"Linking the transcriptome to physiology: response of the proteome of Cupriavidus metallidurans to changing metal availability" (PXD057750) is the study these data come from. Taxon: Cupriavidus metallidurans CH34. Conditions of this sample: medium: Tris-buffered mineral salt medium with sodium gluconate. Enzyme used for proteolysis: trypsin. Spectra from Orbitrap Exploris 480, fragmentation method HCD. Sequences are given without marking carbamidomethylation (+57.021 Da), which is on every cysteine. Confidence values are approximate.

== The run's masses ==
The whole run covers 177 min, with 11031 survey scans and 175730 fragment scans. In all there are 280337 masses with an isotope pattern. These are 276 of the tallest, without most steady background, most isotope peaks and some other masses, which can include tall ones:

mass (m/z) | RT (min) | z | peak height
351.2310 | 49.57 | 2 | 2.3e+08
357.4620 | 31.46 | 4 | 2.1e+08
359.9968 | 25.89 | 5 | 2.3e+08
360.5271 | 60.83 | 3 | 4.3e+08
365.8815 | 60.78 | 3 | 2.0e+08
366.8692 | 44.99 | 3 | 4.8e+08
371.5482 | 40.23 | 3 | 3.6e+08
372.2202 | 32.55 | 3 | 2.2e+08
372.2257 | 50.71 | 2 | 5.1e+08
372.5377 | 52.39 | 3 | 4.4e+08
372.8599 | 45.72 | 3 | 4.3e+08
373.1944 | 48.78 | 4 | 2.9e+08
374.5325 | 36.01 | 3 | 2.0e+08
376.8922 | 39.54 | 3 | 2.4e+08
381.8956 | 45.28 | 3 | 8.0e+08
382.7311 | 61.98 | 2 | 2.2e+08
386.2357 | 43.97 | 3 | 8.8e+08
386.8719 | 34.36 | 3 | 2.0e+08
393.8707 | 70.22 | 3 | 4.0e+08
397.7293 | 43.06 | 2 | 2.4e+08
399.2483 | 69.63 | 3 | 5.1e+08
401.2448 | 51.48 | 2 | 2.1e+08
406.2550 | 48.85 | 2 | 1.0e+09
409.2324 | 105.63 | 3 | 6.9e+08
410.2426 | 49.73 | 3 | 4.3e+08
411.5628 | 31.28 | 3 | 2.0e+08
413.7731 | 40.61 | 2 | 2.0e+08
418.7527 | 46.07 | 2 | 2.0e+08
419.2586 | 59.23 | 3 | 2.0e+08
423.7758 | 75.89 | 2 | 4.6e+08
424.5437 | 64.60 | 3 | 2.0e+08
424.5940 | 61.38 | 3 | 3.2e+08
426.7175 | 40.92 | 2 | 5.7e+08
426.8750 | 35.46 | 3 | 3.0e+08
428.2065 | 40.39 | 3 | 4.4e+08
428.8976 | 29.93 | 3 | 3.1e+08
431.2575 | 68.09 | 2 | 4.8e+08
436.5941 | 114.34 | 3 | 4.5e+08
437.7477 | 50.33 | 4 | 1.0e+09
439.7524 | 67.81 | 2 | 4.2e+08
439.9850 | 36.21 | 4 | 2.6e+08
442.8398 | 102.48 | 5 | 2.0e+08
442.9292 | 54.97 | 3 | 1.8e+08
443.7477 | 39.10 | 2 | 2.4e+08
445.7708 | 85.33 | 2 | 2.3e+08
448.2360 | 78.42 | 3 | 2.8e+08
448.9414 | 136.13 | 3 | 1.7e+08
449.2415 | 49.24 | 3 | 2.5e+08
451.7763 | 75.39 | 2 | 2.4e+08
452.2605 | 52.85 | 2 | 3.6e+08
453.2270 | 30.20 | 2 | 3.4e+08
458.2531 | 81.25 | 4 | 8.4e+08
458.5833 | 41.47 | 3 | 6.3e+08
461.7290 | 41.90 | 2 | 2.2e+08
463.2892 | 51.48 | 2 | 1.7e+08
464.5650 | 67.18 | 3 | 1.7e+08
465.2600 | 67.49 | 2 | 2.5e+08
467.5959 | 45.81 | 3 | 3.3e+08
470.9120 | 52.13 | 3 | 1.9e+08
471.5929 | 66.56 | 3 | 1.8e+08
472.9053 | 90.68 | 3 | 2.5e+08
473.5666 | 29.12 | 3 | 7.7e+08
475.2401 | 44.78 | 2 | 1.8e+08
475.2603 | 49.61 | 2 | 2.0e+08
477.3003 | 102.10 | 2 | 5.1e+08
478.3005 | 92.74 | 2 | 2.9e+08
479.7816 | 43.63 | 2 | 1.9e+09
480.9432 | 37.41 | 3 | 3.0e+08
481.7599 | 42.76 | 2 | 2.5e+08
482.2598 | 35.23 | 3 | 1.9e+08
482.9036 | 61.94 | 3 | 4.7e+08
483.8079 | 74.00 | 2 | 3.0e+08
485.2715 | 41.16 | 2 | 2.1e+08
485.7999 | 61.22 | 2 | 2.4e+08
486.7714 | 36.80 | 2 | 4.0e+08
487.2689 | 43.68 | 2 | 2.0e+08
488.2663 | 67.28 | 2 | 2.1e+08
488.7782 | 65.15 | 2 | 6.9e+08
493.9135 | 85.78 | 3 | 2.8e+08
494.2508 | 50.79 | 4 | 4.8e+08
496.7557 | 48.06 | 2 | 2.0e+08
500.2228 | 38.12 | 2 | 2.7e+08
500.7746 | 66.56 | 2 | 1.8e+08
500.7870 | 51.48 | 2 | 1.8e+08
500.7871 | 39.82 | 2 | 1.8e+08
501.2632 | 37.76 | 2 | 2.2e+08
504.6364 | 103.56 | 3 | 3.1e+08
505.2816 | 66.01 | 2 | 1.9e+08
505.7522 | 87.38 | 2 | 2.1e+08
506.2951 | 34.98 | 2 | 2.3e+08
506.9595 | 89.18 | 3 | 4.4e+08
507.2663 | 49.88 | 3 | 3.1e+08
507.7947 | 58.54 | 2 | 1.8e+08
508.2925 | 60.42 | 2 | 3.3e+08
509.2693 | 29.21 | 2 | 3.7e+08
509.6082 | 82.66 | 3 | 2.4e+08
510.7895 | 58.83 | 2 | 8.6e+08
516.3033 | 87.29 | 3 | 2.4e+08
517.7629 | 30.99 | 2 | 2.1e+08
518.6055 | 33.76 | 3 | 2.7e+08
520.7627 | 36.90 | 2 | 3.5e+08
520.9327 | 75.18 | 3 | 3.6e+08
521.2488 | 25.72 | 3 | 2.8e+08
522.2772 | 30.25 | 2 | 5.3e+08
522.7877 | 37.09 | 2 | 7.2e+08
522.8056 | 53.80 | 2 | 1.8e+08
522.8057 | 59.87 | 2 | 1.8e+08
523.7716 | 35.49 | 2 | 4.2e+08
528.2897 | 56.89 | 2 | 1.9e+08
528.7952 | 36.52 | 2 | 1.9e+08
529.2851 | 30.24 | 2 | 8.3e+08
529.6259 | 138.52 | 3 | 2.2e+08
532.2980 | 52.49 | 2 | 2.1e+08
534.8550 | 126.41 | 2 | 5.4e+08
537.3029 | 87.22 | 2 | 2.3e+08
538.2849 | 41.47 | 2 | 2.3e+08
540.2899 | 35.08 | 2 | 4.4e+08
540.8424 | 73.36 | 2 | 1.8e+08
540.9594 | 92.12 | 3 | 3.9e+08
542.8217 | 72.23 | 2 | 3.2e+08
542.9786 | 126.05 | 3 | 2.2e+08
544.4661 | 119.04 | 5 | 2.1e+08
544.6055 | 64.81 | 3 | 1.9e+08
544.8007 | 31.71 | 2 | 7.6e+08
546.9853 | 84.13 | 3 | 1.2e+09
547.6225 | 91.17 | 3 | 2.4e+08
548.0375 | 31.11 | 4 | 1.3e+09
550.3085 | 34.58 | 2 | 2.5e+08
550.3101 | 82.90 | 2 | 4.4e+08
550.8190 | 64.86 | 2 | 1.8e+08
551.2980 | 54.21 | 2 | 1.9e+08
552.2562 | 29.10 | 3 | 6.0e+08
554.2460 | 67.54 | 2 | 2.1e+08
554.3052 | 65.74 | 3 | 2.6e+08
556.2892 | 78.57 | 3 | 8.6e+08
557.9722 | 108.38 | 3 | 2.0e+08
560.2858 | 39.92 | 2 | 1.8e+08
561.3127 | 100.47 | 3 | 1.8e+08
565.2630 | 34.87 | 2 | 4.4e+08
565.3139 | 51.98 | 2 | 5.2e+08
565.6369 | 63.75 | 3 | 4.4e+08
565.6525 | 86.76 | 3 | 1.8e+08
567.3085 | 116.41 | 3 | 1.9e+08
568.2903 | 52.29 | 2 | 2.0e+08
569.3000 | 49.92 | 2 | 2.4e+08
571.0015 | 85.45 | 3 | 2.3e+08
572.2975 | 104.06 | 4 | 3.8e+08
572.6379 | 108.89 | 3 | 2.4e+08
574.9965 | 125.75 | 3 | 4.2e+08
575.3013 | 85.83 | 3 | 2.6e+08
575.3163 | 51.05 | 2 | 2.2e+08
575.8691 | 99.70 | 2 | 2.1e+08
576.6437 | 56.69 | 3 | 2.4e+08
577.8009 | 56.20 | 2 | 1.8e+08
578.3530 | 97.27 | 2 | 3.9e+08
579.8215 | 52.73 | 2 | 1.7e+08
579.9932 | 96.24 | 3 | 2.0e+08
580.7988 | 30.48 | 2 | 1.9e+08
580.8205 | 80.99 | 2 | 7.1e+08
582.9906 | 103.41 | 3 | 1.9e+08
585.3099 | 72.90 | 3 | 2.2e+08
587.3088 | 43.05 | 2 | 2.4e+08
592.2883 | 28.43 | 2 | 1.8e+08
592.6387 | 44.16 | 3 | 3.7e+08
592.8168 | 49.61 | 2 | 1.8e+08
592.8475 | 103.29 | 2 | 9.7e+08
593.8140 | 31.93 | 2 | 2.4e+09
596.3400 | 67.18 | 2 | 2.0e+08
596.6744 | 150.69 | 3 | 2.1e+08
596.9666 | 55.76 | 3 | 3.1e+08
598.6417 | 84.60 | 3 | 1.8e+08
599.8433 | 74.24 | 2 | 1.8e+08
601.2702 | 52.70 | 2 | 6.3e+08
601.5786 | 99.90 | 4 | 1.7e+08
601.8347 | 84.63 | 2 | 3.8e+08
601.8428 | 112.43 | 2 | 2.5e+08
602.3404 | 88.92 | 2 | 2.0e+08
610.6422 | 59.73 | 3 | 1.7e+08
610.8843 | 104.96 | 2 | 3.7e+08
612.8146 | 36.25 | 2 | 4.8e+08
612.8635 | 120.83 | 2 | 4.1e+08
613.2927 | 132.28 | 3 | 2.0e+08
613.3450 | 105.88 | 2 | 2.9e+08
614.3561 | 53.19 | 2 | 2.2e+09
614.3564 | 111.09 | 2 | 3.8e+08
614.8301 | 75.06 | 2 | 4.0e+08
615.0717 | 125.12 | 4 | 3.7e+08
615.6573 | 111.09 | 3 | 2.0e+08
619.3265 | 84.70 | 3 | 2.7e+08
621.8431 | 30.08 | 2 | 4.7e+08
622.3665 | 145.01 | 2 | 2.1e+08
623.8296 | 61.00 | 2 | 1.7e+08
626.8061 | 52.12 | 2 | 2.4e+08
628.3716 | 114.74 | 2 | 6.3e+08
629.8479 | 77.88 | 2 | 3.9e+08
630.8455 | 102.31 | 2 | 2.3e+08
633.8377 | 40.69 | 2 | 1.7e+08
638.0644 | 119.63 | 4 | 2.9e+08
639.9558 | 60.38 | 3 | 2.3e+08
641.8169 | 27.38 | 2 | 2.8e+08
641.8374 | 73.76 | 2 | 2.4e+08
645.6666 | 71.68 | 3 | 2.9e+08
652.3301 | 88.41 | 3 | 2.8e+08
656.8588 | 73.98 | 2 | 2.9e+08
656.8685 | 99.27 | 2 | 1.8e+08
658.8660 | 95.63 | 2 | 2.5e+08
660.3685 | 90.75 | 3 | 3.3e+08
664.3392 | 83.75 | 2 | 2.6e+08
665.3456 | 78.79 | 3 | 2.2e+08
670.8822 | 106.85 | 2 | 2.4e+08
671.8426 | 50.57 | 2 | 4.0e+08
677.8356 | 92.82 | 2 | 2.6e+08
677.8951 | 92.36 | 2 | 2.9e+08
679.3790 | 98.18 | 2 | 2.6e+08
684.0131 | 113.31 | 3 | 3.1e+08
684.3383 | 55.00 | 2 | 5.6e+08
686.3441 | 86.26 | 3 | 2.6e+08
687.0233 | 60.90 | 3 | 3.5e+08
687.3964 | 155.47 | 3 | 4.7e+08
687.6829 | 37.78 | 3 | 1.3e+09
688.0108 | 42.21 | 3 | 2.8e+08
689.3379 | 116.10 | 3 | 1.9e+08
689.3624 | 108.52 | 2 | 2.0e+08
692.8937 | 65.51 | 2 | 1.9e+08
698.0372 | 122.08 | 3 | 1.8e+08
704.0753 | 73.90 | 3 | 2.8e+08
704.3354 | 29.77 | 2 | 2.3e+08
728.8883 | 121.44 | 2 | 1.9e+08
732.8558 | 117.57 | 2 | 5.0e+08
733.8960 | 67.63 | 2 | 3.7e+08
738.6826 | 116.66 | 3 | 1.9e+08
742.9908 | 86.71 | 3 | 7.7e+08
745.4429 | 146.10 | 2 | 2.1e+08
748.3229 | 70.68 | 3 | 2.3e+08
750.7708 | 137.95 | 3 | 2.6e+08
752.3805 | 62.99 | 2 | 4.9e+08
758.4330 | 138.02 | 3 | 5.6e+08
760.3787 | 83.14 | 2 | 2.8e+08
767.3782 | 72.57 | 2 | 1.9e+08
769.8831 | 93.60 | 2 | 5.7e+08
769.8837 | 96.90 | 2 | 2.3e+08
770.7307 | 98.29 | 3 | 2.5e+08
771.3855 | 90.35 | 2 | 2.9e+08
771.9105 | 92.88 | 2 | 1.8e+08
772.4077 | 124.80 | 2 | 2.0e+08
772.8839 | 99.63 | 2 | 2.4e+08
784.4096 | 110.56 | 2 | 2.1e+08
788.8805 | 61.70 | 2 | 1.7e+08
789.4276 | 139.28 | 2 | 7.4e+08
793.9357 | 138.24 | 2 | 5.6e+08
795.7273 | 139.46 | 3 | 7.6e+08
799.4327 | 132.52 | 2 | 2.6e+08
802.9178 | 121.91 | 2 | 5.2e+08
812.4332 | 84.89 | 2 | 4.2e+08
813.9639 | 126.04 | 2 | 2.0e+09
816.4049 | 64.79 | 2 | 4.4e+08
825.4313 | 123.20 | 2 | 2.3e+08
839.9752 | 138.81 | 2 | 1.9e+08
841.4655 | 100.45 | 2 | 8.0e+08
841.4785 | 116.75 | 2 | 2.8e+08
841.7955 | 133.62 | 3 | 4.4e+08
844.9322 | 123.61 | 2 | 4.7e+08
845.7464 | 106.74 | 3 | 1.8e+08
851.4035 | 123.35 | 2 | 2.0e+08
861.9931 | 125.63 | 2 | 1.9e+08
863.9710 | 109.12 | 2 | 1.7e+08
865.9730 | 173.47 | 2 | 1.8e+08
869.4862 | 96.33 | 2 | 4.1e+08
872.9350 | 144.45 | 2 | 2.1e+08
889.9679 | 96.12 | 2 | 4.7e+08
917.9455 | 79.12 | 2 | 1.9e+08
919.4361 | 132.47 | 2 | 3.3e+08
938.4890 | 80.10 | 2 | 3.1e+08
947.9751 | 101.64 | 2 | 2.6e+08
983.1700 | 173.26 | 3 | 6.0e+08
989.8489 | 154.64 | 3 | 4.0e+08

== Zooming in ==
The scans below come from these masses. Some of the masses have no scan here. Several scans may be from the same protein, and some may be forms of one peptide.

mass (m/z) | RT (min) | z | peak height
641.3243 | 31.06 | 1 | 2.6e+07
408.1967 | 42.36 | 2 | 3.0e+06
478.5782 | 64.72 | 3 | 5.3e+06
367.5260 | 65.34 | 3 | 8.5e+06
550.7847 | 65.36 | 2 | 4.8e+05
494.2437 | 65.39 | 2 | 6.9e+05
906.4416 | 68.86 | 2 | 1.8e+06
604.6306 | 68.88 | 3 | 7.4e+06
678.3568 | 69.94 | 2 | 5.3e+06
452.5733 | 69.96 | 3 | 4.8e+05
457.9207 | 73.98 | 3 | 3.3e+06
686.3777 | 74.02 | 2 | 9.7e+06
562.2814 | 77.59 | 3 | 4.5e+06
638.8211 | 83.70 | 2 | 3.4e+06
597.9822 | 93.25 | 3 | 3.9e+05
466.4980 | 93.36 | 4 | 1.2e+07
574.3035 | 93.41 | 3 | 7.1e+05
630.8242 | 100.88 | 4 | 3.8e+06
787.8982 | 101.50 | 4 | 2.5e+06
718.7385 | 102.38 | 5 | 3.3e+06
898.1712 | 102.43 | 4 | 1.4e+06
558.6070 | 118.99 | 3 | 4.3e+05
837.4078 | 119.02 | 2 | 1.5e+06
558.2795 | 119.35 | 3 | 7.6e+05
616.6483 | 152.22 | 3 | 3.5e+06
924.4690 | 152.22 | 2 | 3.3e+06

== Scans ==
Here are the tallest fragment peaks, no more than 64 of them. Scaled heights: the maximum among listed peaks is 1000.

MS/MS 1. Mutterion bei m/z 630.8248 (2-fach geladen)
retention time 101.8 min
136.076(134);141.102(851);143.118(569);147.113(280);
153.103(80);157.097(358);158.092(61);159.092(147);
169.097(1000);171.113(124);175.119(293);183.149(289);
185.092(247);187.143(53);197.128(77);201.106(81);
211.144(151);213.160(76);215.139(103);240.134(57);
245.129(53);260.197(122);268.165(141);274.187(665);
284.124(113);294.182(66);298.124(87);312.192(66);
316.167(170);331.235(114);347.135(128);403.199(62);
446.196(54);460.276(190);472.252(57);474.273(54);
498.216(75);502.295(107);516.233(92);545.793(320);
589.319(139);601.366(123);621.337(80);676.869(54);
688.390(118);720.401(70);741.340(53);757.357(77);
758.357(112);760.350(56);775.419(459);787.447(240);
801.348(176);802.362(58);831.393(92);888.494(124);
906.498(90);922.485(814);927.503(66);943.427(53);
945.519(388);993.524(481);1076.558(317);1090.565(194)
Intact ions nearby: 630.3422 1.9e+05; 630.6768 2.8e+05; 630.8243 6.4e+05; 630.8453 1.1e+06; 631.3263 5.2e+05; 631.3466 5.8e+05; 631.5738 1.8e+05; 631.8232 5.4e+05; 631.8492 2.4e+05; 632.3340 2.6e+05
Interpretation: SPMGTWVLDVR
Est. probability: 99%
Peak annotations:
157.097  a2
158.092  y1-NH3
159.092  Imm-W
175.119  y1
185.092  b2
274.187  y2
298.124  b3-H2O
502.295  y4
601.366  y5
741.340  b7-H2O
787.447  y6
888.494  y7
927.503  y8-H2O
945.519  y8
1076.558  y9
Another precursor seems to contribute: GIPAFSVEEALK [z=2] - y1 147.113, b2 171.113, y2 260.197, b3 268.165, y3 331.235, y4 460.276, y5 589.319, y6 688.390, y7 775.419, y8 922.485, y9 993.524

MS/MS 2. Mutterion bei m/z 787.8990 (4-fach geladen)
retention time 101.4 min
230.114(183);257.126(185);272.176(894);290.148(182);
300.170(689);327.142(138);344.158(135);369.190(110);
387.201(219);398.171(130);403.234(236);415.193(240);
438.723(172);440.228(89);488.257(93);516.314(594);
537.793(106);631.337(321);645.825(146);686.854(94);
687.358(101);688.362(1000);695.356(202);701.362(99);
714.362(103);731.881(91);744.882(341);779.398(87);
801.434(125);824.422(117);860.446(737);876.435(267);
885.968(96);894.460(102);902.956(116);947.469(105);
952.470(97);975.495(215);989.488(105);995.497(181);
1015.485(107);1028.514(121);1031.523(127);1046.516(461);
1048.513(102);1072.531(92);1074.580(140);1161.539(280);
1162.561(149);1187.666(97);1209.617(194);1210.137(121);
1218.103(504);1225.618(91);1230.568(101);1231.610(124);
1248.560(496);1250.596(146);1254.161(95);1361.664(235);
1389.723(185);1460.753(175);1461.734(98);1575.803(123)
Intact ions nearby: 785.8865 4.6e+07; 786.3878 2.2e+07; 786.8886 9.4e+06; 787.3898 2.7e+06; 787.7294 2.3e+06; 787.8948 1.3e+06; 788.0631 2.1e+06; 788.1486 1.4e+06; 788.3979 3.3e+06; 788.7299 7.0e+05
Interpretation: IWSAANAPAALDRHDVVLSDGEATGDLIDR
Est. probability: 90%
Peak annotations:
230.114  int. SAA
257.126  int. AAN
272.176  a2
290.148  y2
300.170  b2
344.158  int. SAAN
369.190  b3-H2O
387.201  b3
403.234  y3
440.228  b4-H2O
516.314  y4
631.337  y5
688.362  y6
714.362  b7
860.446  y8
894.460  b17²⁺
975.495  y18-H2O²⁺
989.488  y9
1028.514  y10-H2O
1046.516  y10
1161.539  y11
1209.617  y23-NH3²⁺
1218.103  y23²⁺
1230.568  y12-H2O
1248.560  y12
1250.596  b25-H2O²⁺
1361.664  y13

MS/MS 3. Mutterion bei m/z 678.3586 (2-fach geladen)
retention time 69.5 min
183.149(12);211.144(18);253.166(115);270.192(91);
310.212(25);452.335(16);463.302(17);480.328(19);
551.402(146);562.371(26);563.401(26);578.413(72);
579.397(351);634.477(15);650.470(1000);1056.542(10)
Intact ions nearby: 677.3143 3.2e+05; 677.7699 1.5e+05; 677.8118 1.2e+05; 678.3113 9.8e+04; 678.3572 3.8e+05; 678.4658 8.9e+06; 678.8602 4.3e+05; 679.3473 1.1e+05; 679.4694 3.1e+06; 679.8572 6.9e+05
Interpretation: IWSAANAPAALDR
Est. probability: 60%
Peak annotations:
1056.542  y11

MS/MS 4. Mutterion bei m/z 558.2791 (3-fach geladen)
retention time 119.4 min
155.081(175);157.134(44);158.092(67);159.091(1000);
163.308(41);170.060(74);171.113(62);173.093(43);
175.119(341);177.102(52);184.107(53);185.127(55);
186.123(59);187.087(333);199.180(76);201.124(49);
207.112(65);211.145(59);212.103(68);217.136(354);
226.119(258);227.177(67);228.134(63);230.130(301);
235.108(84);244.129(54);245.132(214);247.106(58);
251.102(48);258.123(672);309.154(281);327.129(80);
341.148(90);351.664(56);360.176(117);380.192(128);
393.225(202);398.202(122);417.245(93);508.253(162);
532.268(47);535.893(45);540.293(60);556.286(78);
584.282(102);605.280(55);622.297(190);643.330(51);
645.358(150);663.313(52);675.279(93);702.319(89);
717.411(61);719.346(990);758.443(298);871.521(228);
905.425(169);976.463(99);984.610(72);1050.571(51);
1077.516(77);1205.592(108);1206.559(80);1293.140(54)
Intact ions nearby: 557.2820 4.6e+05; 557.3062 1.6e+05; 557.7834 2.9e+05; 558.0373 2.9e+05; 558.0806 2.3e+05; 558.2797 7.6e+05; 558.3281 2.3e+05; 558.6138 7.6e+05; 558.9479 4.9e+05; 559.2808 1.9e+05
Interpretation: AWLPGATAWPNDFAR
Est. probability: 99%
Peak annotations:
155.081  int. PG
158.092  y1-NH3
159.091  Imm-W
173.093  int. AT
175.119  y1
184.107  int. PN-CO
211.145  int. LP
212.103  int. PN
226.119  int. PGA
230.130  a2
244.129  int. ATA
258.123  b2
327.129  int. PND
351.664  y6-NH3²⁺
360.176  y6²⁺
393.225  y3
398.202  int. PGATA
508.253  y4
584.282  int. PGATAW
622.297  y5
702.319  y6-NH3
719.346  y6
905.425  y7
976.463  y8
1077.516  y9

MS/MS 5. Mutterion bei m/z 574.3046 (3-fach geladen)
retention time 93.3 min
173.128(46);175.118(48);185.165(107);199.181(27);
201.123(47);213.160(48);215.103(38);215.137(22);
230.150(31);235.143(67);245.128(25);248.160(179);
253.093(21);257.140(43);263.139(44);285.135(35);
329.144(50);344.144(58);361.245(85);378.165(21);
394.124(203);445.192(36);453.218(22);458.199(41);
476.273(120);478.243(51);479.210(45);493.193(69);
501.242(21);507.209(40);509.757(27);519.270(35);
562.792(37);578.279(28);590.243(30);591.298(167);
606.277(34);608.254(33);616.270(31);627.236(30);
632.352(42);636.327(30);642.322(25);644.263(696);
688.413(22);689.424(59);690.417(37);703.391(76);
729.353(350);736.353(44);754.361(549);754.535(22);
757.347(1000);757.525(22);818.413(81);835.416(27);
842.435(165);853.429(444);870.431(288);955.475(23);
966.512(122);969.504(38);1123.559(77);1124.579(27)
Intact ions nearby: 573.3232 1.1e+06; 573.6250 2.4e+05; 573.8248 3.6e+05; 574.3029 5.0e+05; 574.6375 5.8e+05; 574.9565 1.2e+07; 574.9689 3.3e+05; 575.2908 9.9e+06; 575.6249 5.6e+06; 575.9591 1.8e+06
Interpretation: LSLHFPAHDALCIAR
Est. probability: 90%
Peak annotations:
173.128  a2
175.118  y1
201.123  b2
478.243  y8²⁺
509.757  b9²⁺
519.270  y4
632.352  y5
703.391  y6
818.413  y7
955.475  y8
1123.559  y10

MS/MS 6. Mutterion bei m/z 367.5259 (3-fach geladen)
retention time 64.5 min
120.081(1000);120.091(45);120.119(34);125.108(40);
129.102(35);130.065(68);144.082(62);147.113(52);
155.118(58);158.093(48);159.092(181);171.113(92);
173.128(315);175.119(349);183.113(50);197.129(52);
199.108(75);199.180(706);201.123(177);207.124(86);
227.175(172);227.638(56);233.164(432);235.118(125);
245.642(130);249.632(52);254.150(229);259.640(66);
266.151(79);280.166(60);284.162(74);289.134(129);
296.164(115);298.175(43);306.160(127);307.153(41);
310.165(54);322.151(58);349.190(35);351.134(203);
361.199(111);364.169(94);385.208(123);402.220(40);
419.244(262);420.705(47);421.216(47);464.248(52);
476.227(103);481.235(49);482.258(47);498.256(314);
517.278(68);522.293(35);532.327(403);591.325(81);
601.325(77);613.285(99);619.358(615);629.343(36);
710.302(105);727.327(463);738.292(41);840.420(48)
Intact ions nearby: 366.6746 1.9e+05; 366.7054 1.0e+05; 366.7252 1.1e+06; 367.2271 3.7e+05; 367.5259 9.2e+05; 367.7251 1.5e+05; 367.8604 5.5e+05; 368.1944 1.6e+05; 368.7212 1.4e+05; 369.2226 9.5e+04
Interpretation: LFINDHWR
Est. probability: 99%
Peak annotations:
120.081  Imm-F
158.093  y1-NH3
159.092  Imm-W
175.119  y1
233.164  a2
249.632  y3²⁺
361.199  y2
364.169  y5²⁺
420.705  y6²⁺
481.235  y3-NH3
498.256  y3
613.285  y4
710.302  y5-NH3
727.327  y5
840.420  y6

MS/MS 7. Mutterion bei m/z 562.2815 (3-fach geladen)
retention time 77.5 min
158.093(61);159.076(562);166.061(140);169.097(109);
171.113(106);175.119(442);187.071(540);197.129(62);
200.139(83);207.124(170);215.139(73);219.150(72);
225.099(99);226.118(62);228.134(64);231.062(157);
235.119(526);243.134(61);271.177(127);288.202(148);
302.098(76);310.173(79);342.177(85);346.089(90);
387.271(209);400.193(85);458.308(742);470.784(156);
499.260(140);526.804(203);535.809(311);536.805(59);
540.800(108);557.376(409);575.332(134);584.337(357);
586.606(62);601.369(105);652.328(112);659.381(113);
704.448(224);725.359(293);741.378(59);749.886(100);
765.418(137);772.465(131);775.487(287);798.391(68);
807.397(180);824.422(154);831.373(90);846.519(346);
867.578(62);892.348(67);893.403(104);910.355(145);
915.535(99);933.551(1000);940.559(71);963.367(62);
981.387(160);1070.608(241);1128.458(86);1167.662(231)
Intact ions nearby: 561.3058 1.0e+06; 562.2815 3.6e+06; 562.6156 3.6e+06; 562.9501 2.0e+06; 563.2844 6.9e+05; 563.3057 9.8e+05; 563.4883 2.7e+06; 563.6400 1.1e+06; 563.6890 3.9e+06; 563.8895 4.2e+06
Interpretation: ADDDTPHSAAFVAVLR
Est. probability: 99%
Peak annotations:
158.093  y1-NH3
159.076  a2
171.113  int. VA
175.119  y1
187.071  b2
207.124  int. PH-CO
225.099  int. HS
231.062  int. DD
235.119  int. PH
271.177  y2-NH3
288.202  y2
302.098  b3
346.089  int. DDD
387.271  y3
458.308  y4
526.804  y10-H2O²⁺
535.809  y10²⁺
557.376  y5
575.332  y11-H2O²⁺
584.337  y11²⁺
704.448  y6
741.378  y14-NH3²⁺
749.886  y14²⁺
775.487  y7
798.391  y15-H2O²⁺
807.397  y15²⁺
846.519  y8
892.348  b9-H2O
910.355  b9
915.535  y9-H2O
933.551  y9
981.387  b10
1070.608  y10
1128.458  b11
1167.662  y11

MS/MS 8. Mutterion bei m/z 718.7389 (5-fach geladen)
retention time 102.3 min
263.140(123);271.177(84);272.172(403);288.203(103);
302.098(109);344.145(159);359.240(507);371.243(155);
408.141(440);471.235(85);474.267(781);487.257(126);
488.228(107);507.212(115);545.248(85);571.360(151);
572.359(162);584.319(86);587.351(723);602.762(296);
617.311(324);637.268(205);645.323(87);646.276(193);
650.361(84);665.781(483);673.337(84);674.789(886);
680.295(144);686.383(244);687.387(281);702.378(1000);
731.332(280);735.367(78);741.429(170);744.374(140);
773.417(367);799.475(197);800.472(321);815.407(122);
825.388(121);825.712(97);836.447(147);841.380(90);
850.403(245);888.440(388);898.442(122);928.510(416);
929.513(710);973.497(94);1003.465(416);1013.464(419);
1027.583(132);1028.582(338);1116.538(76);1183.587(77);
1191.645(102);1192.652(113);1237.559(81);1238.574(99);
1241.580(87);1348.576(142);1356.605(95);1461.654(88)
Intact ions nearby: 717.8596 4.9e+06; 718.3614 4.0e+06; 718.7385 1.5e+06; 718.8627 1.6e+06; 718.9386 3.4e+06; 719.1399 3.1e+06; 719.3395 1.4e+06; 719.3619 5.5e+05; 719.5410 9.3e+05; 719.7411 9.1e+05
Interpretation: VAIDHHAACGGDSGIYGIHLGQEDLDDADLDAIR
Est. probability: 99%
Peak annotations:
271.177  y2-NH3
288.203  y2
302.098  int. DDA
344.145  int. DLD
359.240  y3
471.235  int. YGIH
474.267  y4
488.228  b9²⁺
545.248  b11²⁺
587.351  y5
602.762  b12²⁺
637.268  b13-H2O²⁺
646.276  b13²⁺
665.781  b14-H2O²⁺
673.337  b6
674.789  b14²⁺
702.378  y6
731.332  b15²⁺
744.374  b7
773.417  y7
815.407  b8
825.388  b24³⁺
841.380  b17²⁺
888.440  y8
1003.465  y9
1116.538  y10
1237.559  b24²⁺
1348.576  b14
1461.654  b15
Another precursor seems to contribute: DEYVELDSIVPR [z=2] - y2 272.172, y3 371.243, b3 408.141, b4 507.212, y5 571.360, y6 686.383, y8 928.510, y9 1027.583

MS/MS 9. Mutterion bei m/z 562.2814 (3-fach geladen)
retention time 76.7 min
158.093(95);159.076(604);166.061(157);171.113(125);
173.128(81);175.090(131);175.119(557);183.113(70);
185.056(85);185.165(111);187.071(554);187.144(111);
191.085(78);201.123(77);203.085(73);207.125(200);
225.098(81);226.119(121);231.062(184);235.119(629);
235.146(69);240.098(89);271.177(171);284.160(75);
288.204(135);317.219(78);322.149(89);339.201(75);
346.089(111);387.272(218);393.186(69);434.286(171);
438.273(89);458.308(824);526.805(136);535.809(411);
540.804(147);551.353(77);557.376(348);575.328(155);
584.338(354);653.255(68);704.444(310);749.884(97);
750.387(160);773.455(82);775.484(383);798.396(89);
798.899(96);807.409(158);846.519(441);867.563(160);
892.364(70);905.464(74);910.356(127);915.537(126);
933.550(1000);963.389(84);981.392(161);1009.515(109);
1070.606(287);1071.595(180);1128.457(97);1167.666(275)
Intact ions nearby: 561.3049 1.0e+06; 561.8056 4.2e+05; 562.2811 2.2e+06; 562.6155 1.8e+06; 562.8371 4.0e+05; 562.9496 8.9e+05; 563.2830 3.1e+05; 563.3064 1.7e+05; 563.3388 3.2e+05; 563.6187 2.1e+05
Same precursor as scan 7. The peaks in common include that scan's y7, y8, y9, y10, y10²⁺, y11, y11²⁺ and y14²⁺.
Interpretation: ADDDTPHSAAFVAVLR
Est. probability: 99%
Peak annotations:
158.093  y1-NH3
159.076  a2
171.113  int. VA
175.119  y1
187.071  b2
207.125  int. PH-CO
225.098  int. HS
231.062  int. DD
235.119  int. PH
271.177  y2-NH3
288.204  y2
322.149  int. PHS
346.089  int. DDD
387.272  y3
393.186  int. PHSA
458.308  y4
526.805  y10-H2O²⁺
535.809  y10²⁺
557.376  y5
575.328  y11-H2O²⁺
584.338  y11²⁺
704.444  y6
749.884  y14²⁺
750.387  y14²⁺ M+1
775.484  y7
798.396  y15-H2O²⁺
798.899  y15-H2O²⁺ M+1
846.519  y8
910.356  b9
915.537  y9-H2O
933.550  y9
963.389  b10-H2O
981.392  b10
1070.606  y10
1128.457  b11
1167.666  y11

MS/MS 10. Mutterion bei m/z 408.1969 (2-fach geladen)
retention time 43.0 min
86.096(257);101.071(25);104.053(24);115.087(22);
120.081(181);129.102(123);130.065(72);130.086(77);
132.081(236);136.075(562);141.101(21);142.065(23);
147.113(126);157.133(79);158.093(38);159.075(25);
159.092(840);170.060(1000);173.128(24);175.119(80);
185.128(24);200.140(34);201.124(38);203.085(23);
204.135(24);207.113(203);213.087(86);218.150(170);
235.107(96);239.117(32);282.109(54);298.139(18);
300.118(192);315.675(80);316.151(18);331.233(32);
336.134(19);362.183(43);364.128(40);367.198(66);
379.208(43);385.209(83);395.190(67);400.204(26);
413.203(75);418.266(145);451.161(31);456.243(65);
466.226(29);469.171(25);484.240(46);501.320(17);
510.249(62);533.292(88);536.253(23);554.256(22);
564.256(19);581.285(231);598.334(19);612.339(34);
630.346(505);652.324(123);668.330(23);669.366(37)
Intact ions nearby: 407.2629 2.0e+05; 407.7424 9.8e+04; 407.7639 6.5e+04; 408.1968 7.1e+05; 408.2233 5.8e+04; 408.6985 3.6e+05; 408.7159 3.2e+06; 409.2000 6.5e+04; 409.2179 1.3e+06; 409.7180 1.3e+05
Interpretation: YAAMFGR
Est. probability: 99%
Peak annotations:
104.053  Imm-M
120.081  Imm-F
136.075  Imm-Y
158.093  y1-NH3
175.119  y1
207.113  a2
235.107  b2
362.183  y3-NH3
379.208  y3
510.249  y4
564.256  y5-NH3
581.285  y5
652.324  y6
Another precursor seems to contribute: WPDSIAK [z=2] - y1 147.113, y2 218.150, y3 331.233, y4 418.266, y5 533.292, y6 630.346

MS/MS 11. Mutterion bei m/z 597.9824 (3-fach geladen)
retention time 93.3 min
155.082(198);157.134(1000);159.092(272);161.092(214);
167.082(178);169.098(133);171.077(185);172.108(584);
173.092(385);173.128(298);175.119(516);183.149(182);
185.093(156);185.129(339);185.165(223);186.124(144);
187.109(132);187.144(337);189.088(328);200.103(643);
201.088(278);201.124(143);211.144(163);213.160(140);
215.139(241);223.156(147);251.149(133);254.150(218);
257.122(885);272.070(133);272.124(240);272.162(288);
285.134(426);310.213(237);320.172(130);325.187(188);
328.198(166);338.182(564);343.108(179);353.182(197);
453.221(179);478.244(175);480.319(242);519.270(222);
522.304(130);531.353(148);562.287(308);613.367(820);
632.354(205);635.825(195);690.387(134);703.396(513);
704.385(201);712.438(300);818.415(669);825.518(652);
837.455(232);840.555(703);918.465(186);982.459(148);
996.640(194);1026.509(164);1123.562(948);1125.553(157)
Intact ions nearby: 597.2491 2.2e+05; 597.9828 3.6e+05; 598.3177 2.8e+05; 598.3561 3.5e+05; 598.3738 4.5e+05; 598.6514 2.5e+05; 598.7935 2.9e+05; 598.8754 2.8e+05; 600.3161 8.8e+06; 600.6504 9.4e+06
Against scan 5, the neutral mass is about 71.03 Da heavier. The peaks in common include scan 5's y1, y4, y5, y6, y7, y8²⁺ and y10. Shifted by that mass: scan 5's b2 to 272.162 (b3 here), y8 to 1026.509 (y9 here).
Interpretation: ALSLHFPAHDALCIAR
Est. probability: 99%
Peak annotations:
157.134  a2
175.119  y1
185.129  b2
254.150  b3-H2O
272.162  b3
320.172  int. SLH-H2O
338.182  int. SLH
453.221  int. HFPA
478.244  y8²⁺
519.270  y4
522.304  b5
562.287  y10²⁺
632.354  y5
635.825  y11²⁺
703.396  y6
818.415  y7
837.455  b8
1026.509  y9
1123.562  y10

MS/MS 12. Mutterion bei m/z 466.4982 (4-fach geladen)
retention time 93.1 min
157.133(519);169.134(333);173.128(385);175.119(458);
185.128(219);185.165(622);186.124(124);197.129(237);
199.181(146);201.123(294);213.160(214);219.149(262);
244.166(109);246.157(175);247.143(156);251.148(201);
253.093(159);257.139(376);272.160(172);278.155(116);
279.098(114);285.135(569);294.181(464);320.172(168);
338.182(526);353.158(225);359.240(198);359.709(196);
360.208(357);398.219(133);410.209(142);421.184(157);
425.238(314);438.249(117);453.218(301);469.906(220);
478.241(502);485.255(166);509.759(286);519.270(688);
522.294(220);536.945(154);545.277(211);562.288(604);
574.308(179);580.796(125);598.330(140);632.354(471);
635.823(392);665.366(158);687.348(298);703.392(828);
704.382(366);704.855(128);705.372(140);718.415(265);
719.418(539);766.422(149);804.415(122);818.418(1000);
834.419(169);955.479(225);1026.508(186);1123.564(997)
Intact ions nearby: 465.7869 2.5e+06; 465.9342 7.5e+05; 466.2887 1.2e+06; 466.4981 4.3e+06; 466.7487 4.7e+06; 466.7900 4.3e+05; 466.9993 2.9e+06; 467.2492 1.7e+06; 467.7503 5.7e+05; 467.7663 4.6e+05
Relative to scan 11, this peptide measures about 71.04 Da heavier. Recurring here: scan 11's y5, y6, y7, y8²⁺, y9, y10, y10²⁺ and y11²⁺.
Interpretation: AALSLHFPAHDALCIAR
Est. probability: 99%
Peak annotations:
175.119  y1
246.157  y2
272.160  int. ALS
320.172  int. SLH-H2O
338.182  int. SLH
359.240  y3
398.219  int. LHF
421.184  int. PAHD
469.906  y12³⁺
478.241  y8²⁺
519.270  y4
562.288  y10²⁺
574.308  y15³⁺
580.796  b11²⁺
632.354  y5
635.823  y11²⁺
703.392  y6
804.415  y14²⁺
818.418  y7
955.479  y8
1026.508  y9
1123.564  y10

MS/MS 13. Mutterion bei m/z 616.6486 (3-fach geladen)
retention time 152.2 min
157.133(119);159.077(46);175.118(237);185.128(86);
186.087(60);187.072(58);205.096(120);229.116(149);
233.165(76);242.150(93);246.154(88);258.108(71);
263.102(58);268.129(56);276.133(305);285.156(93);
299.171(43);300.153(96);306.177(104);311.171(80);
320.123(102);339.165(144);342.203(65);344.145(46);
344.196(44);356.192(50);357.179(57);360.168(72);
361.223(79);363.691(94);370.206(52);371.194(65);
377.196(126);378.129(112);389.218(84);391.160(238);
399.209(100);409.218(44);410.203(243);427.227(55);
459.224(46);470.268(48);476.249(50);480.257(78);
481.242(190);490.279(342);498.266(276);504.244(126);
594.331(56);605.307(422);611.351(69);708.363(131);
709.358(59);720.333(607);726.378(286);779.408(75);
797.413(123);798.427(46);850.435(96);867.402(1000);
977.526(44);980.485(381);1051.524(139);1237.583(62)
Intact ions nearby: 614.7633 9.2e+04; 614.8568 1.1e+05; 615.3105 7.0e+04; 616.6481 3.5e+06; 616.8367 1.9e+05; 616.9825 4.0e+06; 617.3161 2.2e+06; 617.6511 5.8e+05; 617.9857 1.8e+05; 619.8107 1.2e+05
Interpretation: QGVAAAIDAALFDDLMAR
Est. probability: 99%
Peak annotations:
157.133  int. AI-CO
159.077  int. DA-CO
175.118  y1
185.128  int. AI
186.087  b2
187.072  int. DA
229.116  int. ID
242.150  int. VAA
246.154  y2
258.108  int. DAA
263.102  int. FD
268.129  b3-NH3
285.156  b3
299.171  int. GVAA
300.153  int. AID
339.165  b4-NH3
344.145  int. DDL
356.192  b4
360.168  y3-NH3
371.194  int. AAID
377.196  y3
378.129  int. FDD
409.218  b5-H2O
410.203  b5-NH3
427.227  b5
470.268  a6
480.257  b6-H2O
481.242  b6-NH3
490.279  y4
498.266  b6
605.307  y5
611.351  b7
708.363  b8-H2O
720.333  y6
726.378  b8
779.408  b9-H2O
797.413  b9
850.435  b10-H2O
867.402  y7
980.485  y8
1051.524  y9
1237.583  y11

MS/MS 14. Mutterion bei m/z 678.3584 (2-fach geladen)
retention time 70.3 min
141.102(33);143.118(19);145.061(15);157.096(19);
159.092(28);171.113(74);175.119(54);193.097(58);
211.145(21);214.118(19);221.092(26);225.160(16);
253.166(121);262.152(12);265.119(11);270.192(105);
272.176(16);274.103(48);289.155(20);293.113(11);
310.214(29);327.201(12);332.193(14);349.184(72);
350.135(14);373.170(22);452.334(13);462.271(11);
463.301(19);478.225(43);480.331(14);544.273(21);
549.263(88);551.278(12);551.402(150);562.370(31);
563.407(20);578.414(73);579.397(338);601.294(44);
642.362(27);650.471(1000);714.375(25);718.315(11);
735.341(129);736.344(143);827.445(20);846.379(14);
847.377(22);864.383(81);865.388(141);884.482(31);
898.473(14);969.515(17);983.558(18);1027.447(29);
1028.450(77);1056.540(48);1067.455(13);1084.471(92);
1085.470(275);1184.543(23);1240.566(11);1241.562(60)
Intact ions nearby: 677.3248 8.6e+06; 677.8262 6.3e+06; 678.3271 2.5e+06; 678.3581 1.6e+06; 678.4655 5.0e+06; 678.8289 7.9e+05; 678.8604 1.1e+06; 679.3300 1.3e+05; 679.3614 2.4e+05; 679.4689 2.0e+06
Interpretation: IWSAANAPAALDR
Est. probability: 90%
Peak annotations:
159.092  Imm-W
175.119  y1
272.176  a2
642.362  y6
827.445  y8
898.473  y9
969.515  y10
1056.540  y11
Another precursor seems to contribute: LGVGYEWAESSR [z=2] - b2 171.113, y2 262.152, b4 327.201, y3 349.184, y4 478.225, y5 549.263, y6 735.341, y7 864.383, y8 1027.447, y9 1084.471, y11 1240.566

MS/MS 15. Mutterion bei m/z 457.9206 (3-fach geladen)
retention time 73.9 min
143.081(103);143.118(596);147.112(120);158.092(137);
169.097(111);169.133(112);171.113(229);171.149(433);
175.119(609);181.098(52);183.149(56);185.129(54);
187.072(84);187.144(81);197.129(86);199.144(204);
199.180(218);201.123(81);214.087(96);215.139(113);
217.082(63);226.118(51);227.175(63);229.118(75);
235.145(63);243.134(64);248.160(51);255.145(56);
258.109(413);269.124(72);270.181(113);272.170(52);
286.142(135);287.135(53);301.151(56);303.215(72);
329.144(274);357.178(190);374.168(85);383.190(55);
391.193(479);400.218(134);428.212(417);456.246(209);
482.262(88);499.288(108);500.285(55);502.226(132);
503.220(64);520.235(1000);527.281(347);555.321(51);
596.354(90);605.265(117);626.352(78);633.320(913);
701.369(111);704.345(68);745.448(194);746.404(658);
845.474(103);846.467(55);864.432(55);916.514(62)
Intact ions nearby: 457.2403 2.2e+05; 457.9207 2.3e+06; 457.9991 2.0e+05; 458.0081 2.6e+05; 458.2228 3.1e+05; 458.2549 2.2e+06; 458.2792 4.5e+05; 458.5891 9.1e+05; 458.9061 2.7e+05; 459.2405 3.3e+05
Interpretation: VVAADAVLIESER
Est. probability: 99%
Peak annotations:
143.081  int. AA
143.118  int. VA-CO
158.092  y1-NH3
171.113  int. VA
171.149  a2
175.119  y1
187.072  int. AD
199.144  b2
199.180  int. LI-CO
215.139  int. IE-CO
217.082  int. ES
227.175  int. LI
243.134  int. IE
258.109  int. AAD
270.181  b3
287.135  y2-NH3
329.144  int. AADA
357.178  int. VAAD
374.168  y3-NH3
391.193  y3
456.246  b5
499.288  a6
502.226  y4-H2O
520.235  y4
527.281  b6
626.352  b7
633.320  y5
746.404  y6
845.474  y7
916.514  y8

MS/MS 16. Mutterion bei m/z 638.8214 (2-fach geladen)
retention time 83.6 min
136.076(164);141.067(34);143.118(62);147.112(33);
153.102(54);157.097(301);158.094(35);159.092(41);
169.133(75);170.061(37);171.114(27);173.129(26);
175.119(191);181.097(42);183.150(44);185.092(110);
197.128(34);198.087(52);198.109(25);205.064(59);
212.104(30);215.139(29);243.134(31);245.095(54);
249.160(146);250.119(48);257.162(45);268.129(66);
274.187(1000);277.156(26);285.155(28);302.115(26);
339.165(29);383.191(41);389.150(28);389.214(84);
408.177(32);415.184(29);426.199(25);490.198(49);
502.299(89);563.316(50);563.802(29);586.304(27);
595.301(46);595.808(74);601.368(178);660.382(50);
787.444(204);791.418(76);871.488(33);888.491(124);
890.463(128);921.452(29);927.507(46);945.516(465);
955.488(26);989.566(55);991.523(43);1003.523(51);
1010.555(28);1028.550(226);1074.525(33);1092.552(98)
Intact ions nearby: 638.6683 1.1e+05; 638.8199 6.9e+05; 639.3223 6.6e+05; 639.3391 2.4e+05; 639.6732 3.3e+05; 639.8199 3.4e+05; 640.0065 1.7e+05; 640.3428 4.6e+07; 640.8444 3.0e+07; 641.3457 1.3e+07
Relative to scan 1, the neutral mass is about 15.99 Da heavier. The peaks in common include that scan's b2, y1, y2, y4, y5, y6, y7 and y8. Moved by the same mass: that scan's y9 to 1092.552.
Interpretation: SPM[+15.9949]GTWVLDVR
Est. probability: 99%
Peak annotations:
157.097  a2
158.094  y1-NH3
159.092  Imm-W
175.119  y1
185.092  b2
205.064  int. M[+15.9949]G
245.095  int. PM[+15.9949]
257.162  y2-NH3
268.129  b3-CH4SO
274.187  y2
302.115  int. PM[+15.9949]G
389.150  b4
389.214  y3
426.199  b5-CH4SO
490.198  b5
502.299  y4
586.304  y10-H2O²⁺
595.301  y10²⁺
601.368  y5
787.444  y6
888.491  y7
927.507  y8-H2O
945.516  y8
1028.550  y9-CH4SO
1074.525  y9-H2O
1092.552  y9

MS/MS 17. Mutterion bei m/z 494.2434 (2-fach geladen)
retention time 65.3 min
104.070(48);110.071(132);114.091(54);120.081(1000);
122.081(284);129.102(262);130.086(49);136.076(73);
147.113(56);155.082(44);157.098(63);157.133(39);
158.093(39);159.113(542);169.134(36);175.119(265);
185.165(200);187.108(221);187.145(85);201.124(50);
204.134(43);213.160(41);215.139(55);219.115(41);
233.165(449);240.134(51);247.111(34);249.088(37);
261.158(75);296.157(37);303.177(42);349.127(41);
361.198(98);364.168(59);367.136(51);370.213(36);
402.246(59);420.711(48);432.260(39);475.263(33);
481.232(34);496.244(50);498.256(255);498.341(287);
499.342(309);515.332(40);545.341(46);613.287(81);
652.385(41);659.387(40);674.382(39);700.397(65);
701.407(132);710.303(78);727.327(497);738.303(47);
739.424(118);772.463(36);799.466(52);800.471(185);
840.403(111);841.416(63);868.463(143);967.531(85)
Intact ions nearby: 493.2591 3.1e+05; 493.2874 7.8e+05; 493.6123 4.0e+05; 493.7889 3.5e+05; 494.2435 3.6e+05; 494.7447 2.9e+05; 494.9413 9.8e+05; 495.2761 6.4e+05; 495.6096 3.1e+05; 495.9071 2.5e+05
Compared with scan 6, this peptide measures about 113.08 Da lighter. Shared peaks include scan 6's y1, y2, y3, y4, y5, y5²⁺, y6 and y6²⁺.
Interpretation: FINDHWR
Est. probability: 99%
Peak annotations:
110.071  Imm-H
120.081  Imm-F
158.093  y1-NH3
175.119  y1
233.165  a2
261.158  b2
361.198  y2
364.168  y5²⁺
367.136  int. NDH
420.711  y6²⁺
481.232  y3-NH3
498.256  y3
613.287  y4
710.303  y5-NH3
727.327  y5
840.403  y6

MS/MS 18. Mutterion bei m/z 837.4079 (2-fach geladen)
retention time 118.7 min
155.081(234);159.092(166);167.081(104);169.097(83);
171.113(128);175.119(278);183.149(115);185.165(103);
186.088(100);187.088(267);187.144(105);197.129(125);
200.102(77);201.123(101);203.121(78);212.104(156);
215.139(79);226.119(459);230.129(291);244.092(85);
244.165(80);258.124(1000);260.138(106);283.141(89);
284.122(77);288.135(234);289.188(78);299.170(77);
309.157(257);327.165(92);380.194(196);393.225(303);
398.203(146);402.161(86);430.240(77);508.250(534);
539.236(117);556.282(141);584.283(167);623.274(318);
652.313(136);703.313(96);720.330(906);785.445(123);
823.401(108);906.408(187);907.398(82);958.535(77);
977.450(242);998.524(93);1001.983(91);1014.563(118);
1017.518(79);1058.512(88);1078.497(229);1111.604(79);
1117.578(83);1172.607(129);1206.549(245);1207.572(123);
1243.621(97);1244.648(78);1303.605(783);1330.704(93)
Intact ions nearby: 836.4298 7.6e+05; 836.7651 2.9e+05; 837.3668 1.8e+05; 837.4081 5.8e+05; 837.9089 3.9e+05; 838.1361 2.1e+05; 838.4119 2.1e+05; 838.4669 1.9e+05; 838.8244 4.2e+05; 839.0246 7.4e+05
Compared with scan 4, this peptide measures about 0.99 Da heavier. The peaks in common include scan 4's b2, y1, y3 and y4. Shifted by that mass: that scan's y5 to 623.274, y6 to 720.330, y7 to 906.408, y8 to 977.450, y9 to 1078.497.
Interpretation: AWLPGATAWPN[+0.9840]DFAR
Est. probability: 98%
Peak annotations:
155.081  int. PG
159.092  Imm-W
175.119  y1
226.119  int. PGA
230.129  a2
258.124  b2
327.165  int. PGAT
393.225  y3
398.203  int. PGATA
508.250  y4
584.283  int. PGATAW
623.274  y5
652.313  y12²⁺
703.313  y6-NH3
720.330  y6
906.408  y7
977.450  y8
1078.497  y9
1206.549  y11
1303.605  y12

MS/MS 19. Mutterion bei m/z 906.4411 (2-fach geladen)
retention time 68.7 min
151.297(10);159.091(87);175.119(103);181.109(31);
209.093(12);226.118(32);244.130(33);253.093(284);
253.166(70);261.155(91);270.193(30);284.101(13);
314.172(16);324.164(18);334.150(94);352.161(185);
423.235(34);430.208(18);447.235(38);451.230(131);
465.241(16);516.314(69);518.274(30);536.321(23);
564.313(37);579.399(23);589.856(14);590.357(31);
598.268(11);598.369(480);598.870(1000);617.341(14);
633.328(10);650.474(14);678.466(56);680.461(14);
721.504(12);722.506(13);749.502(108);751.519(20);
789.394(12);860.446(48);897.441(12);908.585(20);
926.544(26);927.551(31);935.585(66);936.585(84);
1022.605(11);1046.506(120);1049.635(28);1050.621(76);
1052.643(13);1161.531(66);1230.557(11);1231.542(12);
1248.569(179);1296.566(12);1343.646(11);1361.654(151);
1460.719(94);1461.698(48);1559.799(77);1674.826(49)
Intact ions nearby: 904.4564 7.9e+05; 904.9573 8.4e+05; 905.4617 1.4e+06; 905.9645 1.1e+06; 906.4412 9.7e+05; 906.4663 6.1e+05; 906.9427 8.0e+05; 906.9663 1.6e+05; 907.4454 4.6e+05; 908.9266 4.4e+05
Compared with scan 2, this peptide measures about 1336.70 Da lighter. Shared peaks include that scan's y4, y8, y10, y11, y12 and y13.
Interpretation: HDVVLSDGEATGDLIDR
Est. probability: 99%
Peak annotations:
175.119  y1
253.093  b2
314.172  int. DVV
324.164  a3
334.150  b3-H2O
352.161  b3
423.235  a4
451.230  b4
516.314  y4
536.321  a5
564.313  b5
860.446  y8
897.441  prec-H2O²⁺
1046.506  y10
1161.531  y11
1230.557  y12-H2O
1231.542  y12-NH3
1248.569  y12
1296.566  b13
1343.646  y13-H2O
1361.654  y13
1460.719  y14
1559.799  y15
1674.826  y16

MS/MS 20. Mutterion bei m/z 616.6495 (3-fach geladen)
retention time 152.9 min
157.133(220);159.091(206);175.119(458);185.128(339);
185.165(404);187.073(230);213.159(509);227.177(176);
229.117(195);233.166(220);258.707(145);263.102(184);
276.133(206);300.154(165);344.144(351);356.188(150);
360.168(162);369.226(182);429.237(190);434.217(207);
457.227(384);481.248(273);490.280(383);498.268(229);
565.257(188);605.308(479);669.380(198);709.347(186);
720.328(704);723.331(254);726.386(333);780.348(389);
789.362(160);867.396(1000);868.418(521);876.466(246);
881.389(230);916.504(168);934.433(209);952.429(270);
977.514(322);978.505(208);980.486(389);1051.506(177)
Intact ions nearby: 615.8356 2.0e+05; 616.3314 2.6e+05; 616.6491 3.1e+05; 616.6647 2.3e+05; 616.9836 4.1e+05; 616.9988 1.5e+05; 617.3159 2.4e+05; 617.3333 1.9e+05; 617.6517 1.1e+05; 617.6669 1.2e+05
Same precursor as scan 13. Shared peaks include that scan's b8, y1, y4, y5, y6, y7, y8 and y9.
Interpretation: QGVAAAIDAALFDDLMAR
Est. probability: 99%
Peak annotations:
175.119  y1
300.154  int. AID
344.144  int. DDL
356.188  b4
360.168  y3-NH3
481.248  b6-NH3
490.280  y4
498.268  b6
605.308  y5
709.347  b8-NH3
720.328  y6
726.386  b8
867.396  y7
980.486  y8
1051.506  y9

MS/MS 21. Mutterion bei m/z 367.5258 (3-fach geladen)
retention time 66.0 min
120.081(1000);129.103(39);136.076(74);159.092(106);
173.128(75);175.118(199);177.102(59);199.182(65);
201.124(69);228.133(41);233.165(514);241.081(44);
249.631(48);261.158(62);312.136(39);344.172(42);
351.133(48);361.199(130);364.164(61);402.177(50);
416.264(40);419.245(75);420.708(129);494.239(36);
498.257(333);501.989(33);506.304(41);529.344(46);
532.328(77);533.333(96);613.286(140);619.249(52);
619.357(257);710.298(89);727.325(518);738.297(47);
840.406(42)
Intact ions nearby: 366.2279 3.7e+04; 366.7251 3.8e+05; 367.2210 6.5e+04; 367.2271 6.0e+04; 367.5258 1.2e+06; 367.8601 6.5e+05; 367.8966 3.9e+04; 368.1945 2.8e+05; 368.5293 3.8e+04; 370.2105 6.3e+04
The same precursor as scan 6, but 2 min later. The peaks in common include scan 6's y2, y3, y3²⁺, y4, y5, y5²⁺, y6 and y6²⁺.
Interpretation: LFINDHWR
Est. probability: 99%
Peak annotations:
120.081  Imm-F
159.092  Imm-W
175.118  y1
228.133  int. IN
233.165  a2
249.631  y3²⁺
261.158  b2
344.172  y2-NH3
361.199  y2
364.164  y5²⁺
420.708  y6²⁺
494.239  y7²⁺
498.257  y3
613.286  y4
710.298  y5-NH3
727.325  y5
840.406  y6

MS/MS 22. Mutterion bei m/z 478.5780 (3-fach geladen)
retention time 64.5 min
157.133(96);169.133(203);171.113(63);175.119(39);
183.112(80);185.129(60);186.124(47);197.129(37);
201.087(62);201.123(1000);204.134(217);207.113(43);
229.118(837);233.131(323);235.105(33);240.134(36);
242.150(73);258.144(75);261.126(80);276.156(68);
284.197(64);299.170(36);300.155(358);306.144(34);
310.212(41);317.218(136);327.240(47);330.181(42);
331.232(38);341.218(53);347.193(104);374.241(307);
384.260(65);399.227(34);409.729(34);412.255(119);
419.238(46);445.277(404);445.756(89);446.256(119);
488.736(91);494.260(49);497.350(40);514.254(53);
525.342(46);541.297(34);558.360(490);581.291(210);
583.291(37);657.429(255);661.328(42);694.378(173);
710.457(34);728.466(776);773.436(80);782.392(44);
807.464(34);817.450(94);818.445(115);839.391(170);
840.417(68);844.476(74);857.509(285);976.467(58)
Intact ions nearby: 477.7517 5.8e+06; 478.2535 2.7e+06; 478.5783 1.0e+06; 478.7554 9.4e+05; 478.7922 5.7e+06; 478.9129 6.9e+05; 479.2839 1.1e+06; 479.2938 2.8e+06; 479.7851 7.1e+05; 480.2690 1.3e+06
Interpretation: LGVSTHGYAEMLR
Est. probability: 90%
Peak annotations:
171.113  b2
175.119  y1
488.736  y8²⁺
782.392  y6
976.467  y8
Another precursor seems to contribute: VEAVLAGLGK [z=2] - y2 204.134, b2 229.118, b3 300.155, y3 317.218, y4 374.241, y5 445.277, y6 558.360, y7 657.429, y8 728.466, y9 857.509

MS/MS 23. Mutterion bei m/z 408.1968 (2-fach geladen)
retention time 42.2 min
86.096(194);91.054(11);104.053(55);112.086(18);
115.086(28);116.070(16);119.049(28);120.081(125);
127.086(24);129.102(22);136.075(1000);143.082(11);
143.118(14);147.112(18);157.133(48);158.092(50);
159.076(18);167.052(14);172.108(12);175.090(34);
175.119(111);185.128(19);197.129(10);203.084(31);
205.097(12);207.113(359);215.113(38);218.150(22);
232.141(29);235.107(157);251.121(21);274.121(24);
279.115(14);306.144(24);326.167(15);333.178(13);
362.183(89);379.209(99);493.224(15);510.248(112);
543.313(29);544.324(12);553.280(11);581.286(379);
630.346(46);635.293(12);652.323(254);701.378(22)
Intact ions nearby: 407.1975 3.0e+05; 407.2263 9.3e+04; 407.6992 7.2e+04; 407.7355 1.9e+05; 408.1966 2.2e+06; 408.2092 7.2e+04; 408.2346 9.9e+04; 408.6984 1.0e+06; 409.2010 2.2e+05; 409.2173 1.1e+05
The same precursor as scan 10. Recurring here: that scan's b2, y1, y3, y4, y5 and y6.
Interpretation: YAAMFGR
Est. probability: 99%
Peak annotations:
104.053  Imm-M
112.086  Imm-R-NH3
115.086  int. AA-CO
120.081  Imm-F
136.075  Imm-Y
143.082  int. AA
158.092  y1-NH3
175.090  int. AM-CO
175.119  y1
203.084  int. AM
205.097  int. FG
207.113  a2
215.113  y2-NH3
232.141  y2
235.107  b2
251.121  int. MF-CO
274.121  int. AAM
279.115  int. MF
306.144  b3
362.183  y3-NH3
379.209  y3
493.224  y4-NH3
510.248  y4
581.286  y5
635.293  y6-NH3
652.323  y6

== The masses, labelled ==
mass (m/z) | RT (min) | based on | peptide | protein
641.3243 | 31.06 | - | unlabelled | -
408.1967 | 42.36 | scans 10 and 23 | YAAMFGR | thiE
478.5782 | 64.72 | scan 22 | LGVSTHGYAEMLR | thiE
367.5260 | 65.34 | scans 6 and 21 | LFINDHWR | thiE
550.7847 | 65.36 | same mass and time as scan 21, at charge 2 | LFINDHWR | thiE
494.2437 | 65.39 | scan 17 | FINDHWR | thiE
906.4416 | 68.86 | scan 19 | HDVVLSDGEATGDLIDR | thiE
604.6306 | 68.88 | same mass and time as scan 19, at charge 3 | HDVVLSDGEATGDLIDR | thiE
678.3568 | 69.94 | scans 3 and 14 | IWSAANAPAALDR | thiE
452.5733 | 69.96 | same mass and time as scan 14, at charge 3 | IWSAANAPAALDR | thiE
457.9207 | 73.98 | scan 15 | VVAADAVLIESER | thiE
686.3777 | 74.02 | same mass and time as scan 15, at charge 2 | VVAADAVLIESER | thiE
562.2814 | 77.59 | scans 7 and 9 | ADDDTPHSAAFVAVLR | thiE
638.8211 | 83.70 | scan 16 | SPM[+15.9949]GTWVLDVR | thiE
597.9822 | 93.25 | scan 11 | ALSLHFPAHDALCIAR | thiE
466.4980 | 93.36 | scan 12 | AALSLHFPAHDALCIAR | thiE
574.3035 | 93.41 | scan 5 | LSLHFPAHDALCIAR | thiE
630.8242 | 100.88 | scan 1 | SPMGTWVLDVR | thiE
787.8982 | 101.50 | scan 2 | IWSAANAPAALDRHDVVLSDGEATGDLIDR | thiE
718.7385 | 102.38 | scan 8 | VAIDHHAACGGDSGIYGIHLGQEDLDDADLDAIR | thiE
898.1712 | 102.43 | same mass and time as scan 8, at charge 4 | VAIDHHAACGGDSGIYGIHLGQEDLDDADLDAIR | thiE
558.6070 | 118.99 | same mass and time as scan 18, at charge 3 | AWLPGATAWPN[+0.9840]DFAR | thiE
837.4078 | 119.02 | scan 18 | AWLPGATAWPN[+0.9840]DFAR | thiE
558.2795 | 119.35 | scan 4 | AWLPGATAWPNDFAR | thiE
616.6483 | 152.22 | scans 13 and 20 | QGVAAAIDAALFDDLMAR | thiE
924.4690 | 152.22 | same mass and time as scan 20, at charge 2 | QGVAAAIDAALFDDLMAR | thiE

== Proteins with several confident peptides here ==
- Scans 1, 2, 4, 5, 6, 7, 8, 9, 10, 11, 12, 13, 14, 15, 16, 17, 18, 19, 20, 21, 22 and 23: 16 peptides of Thiamine monophosphate synthase (thiE, Q1LS24). These scans cover residues 4-28, 35-77, 88-146, 225-266 and 272-284 of its 376 residues. Scan 3 may belong here too.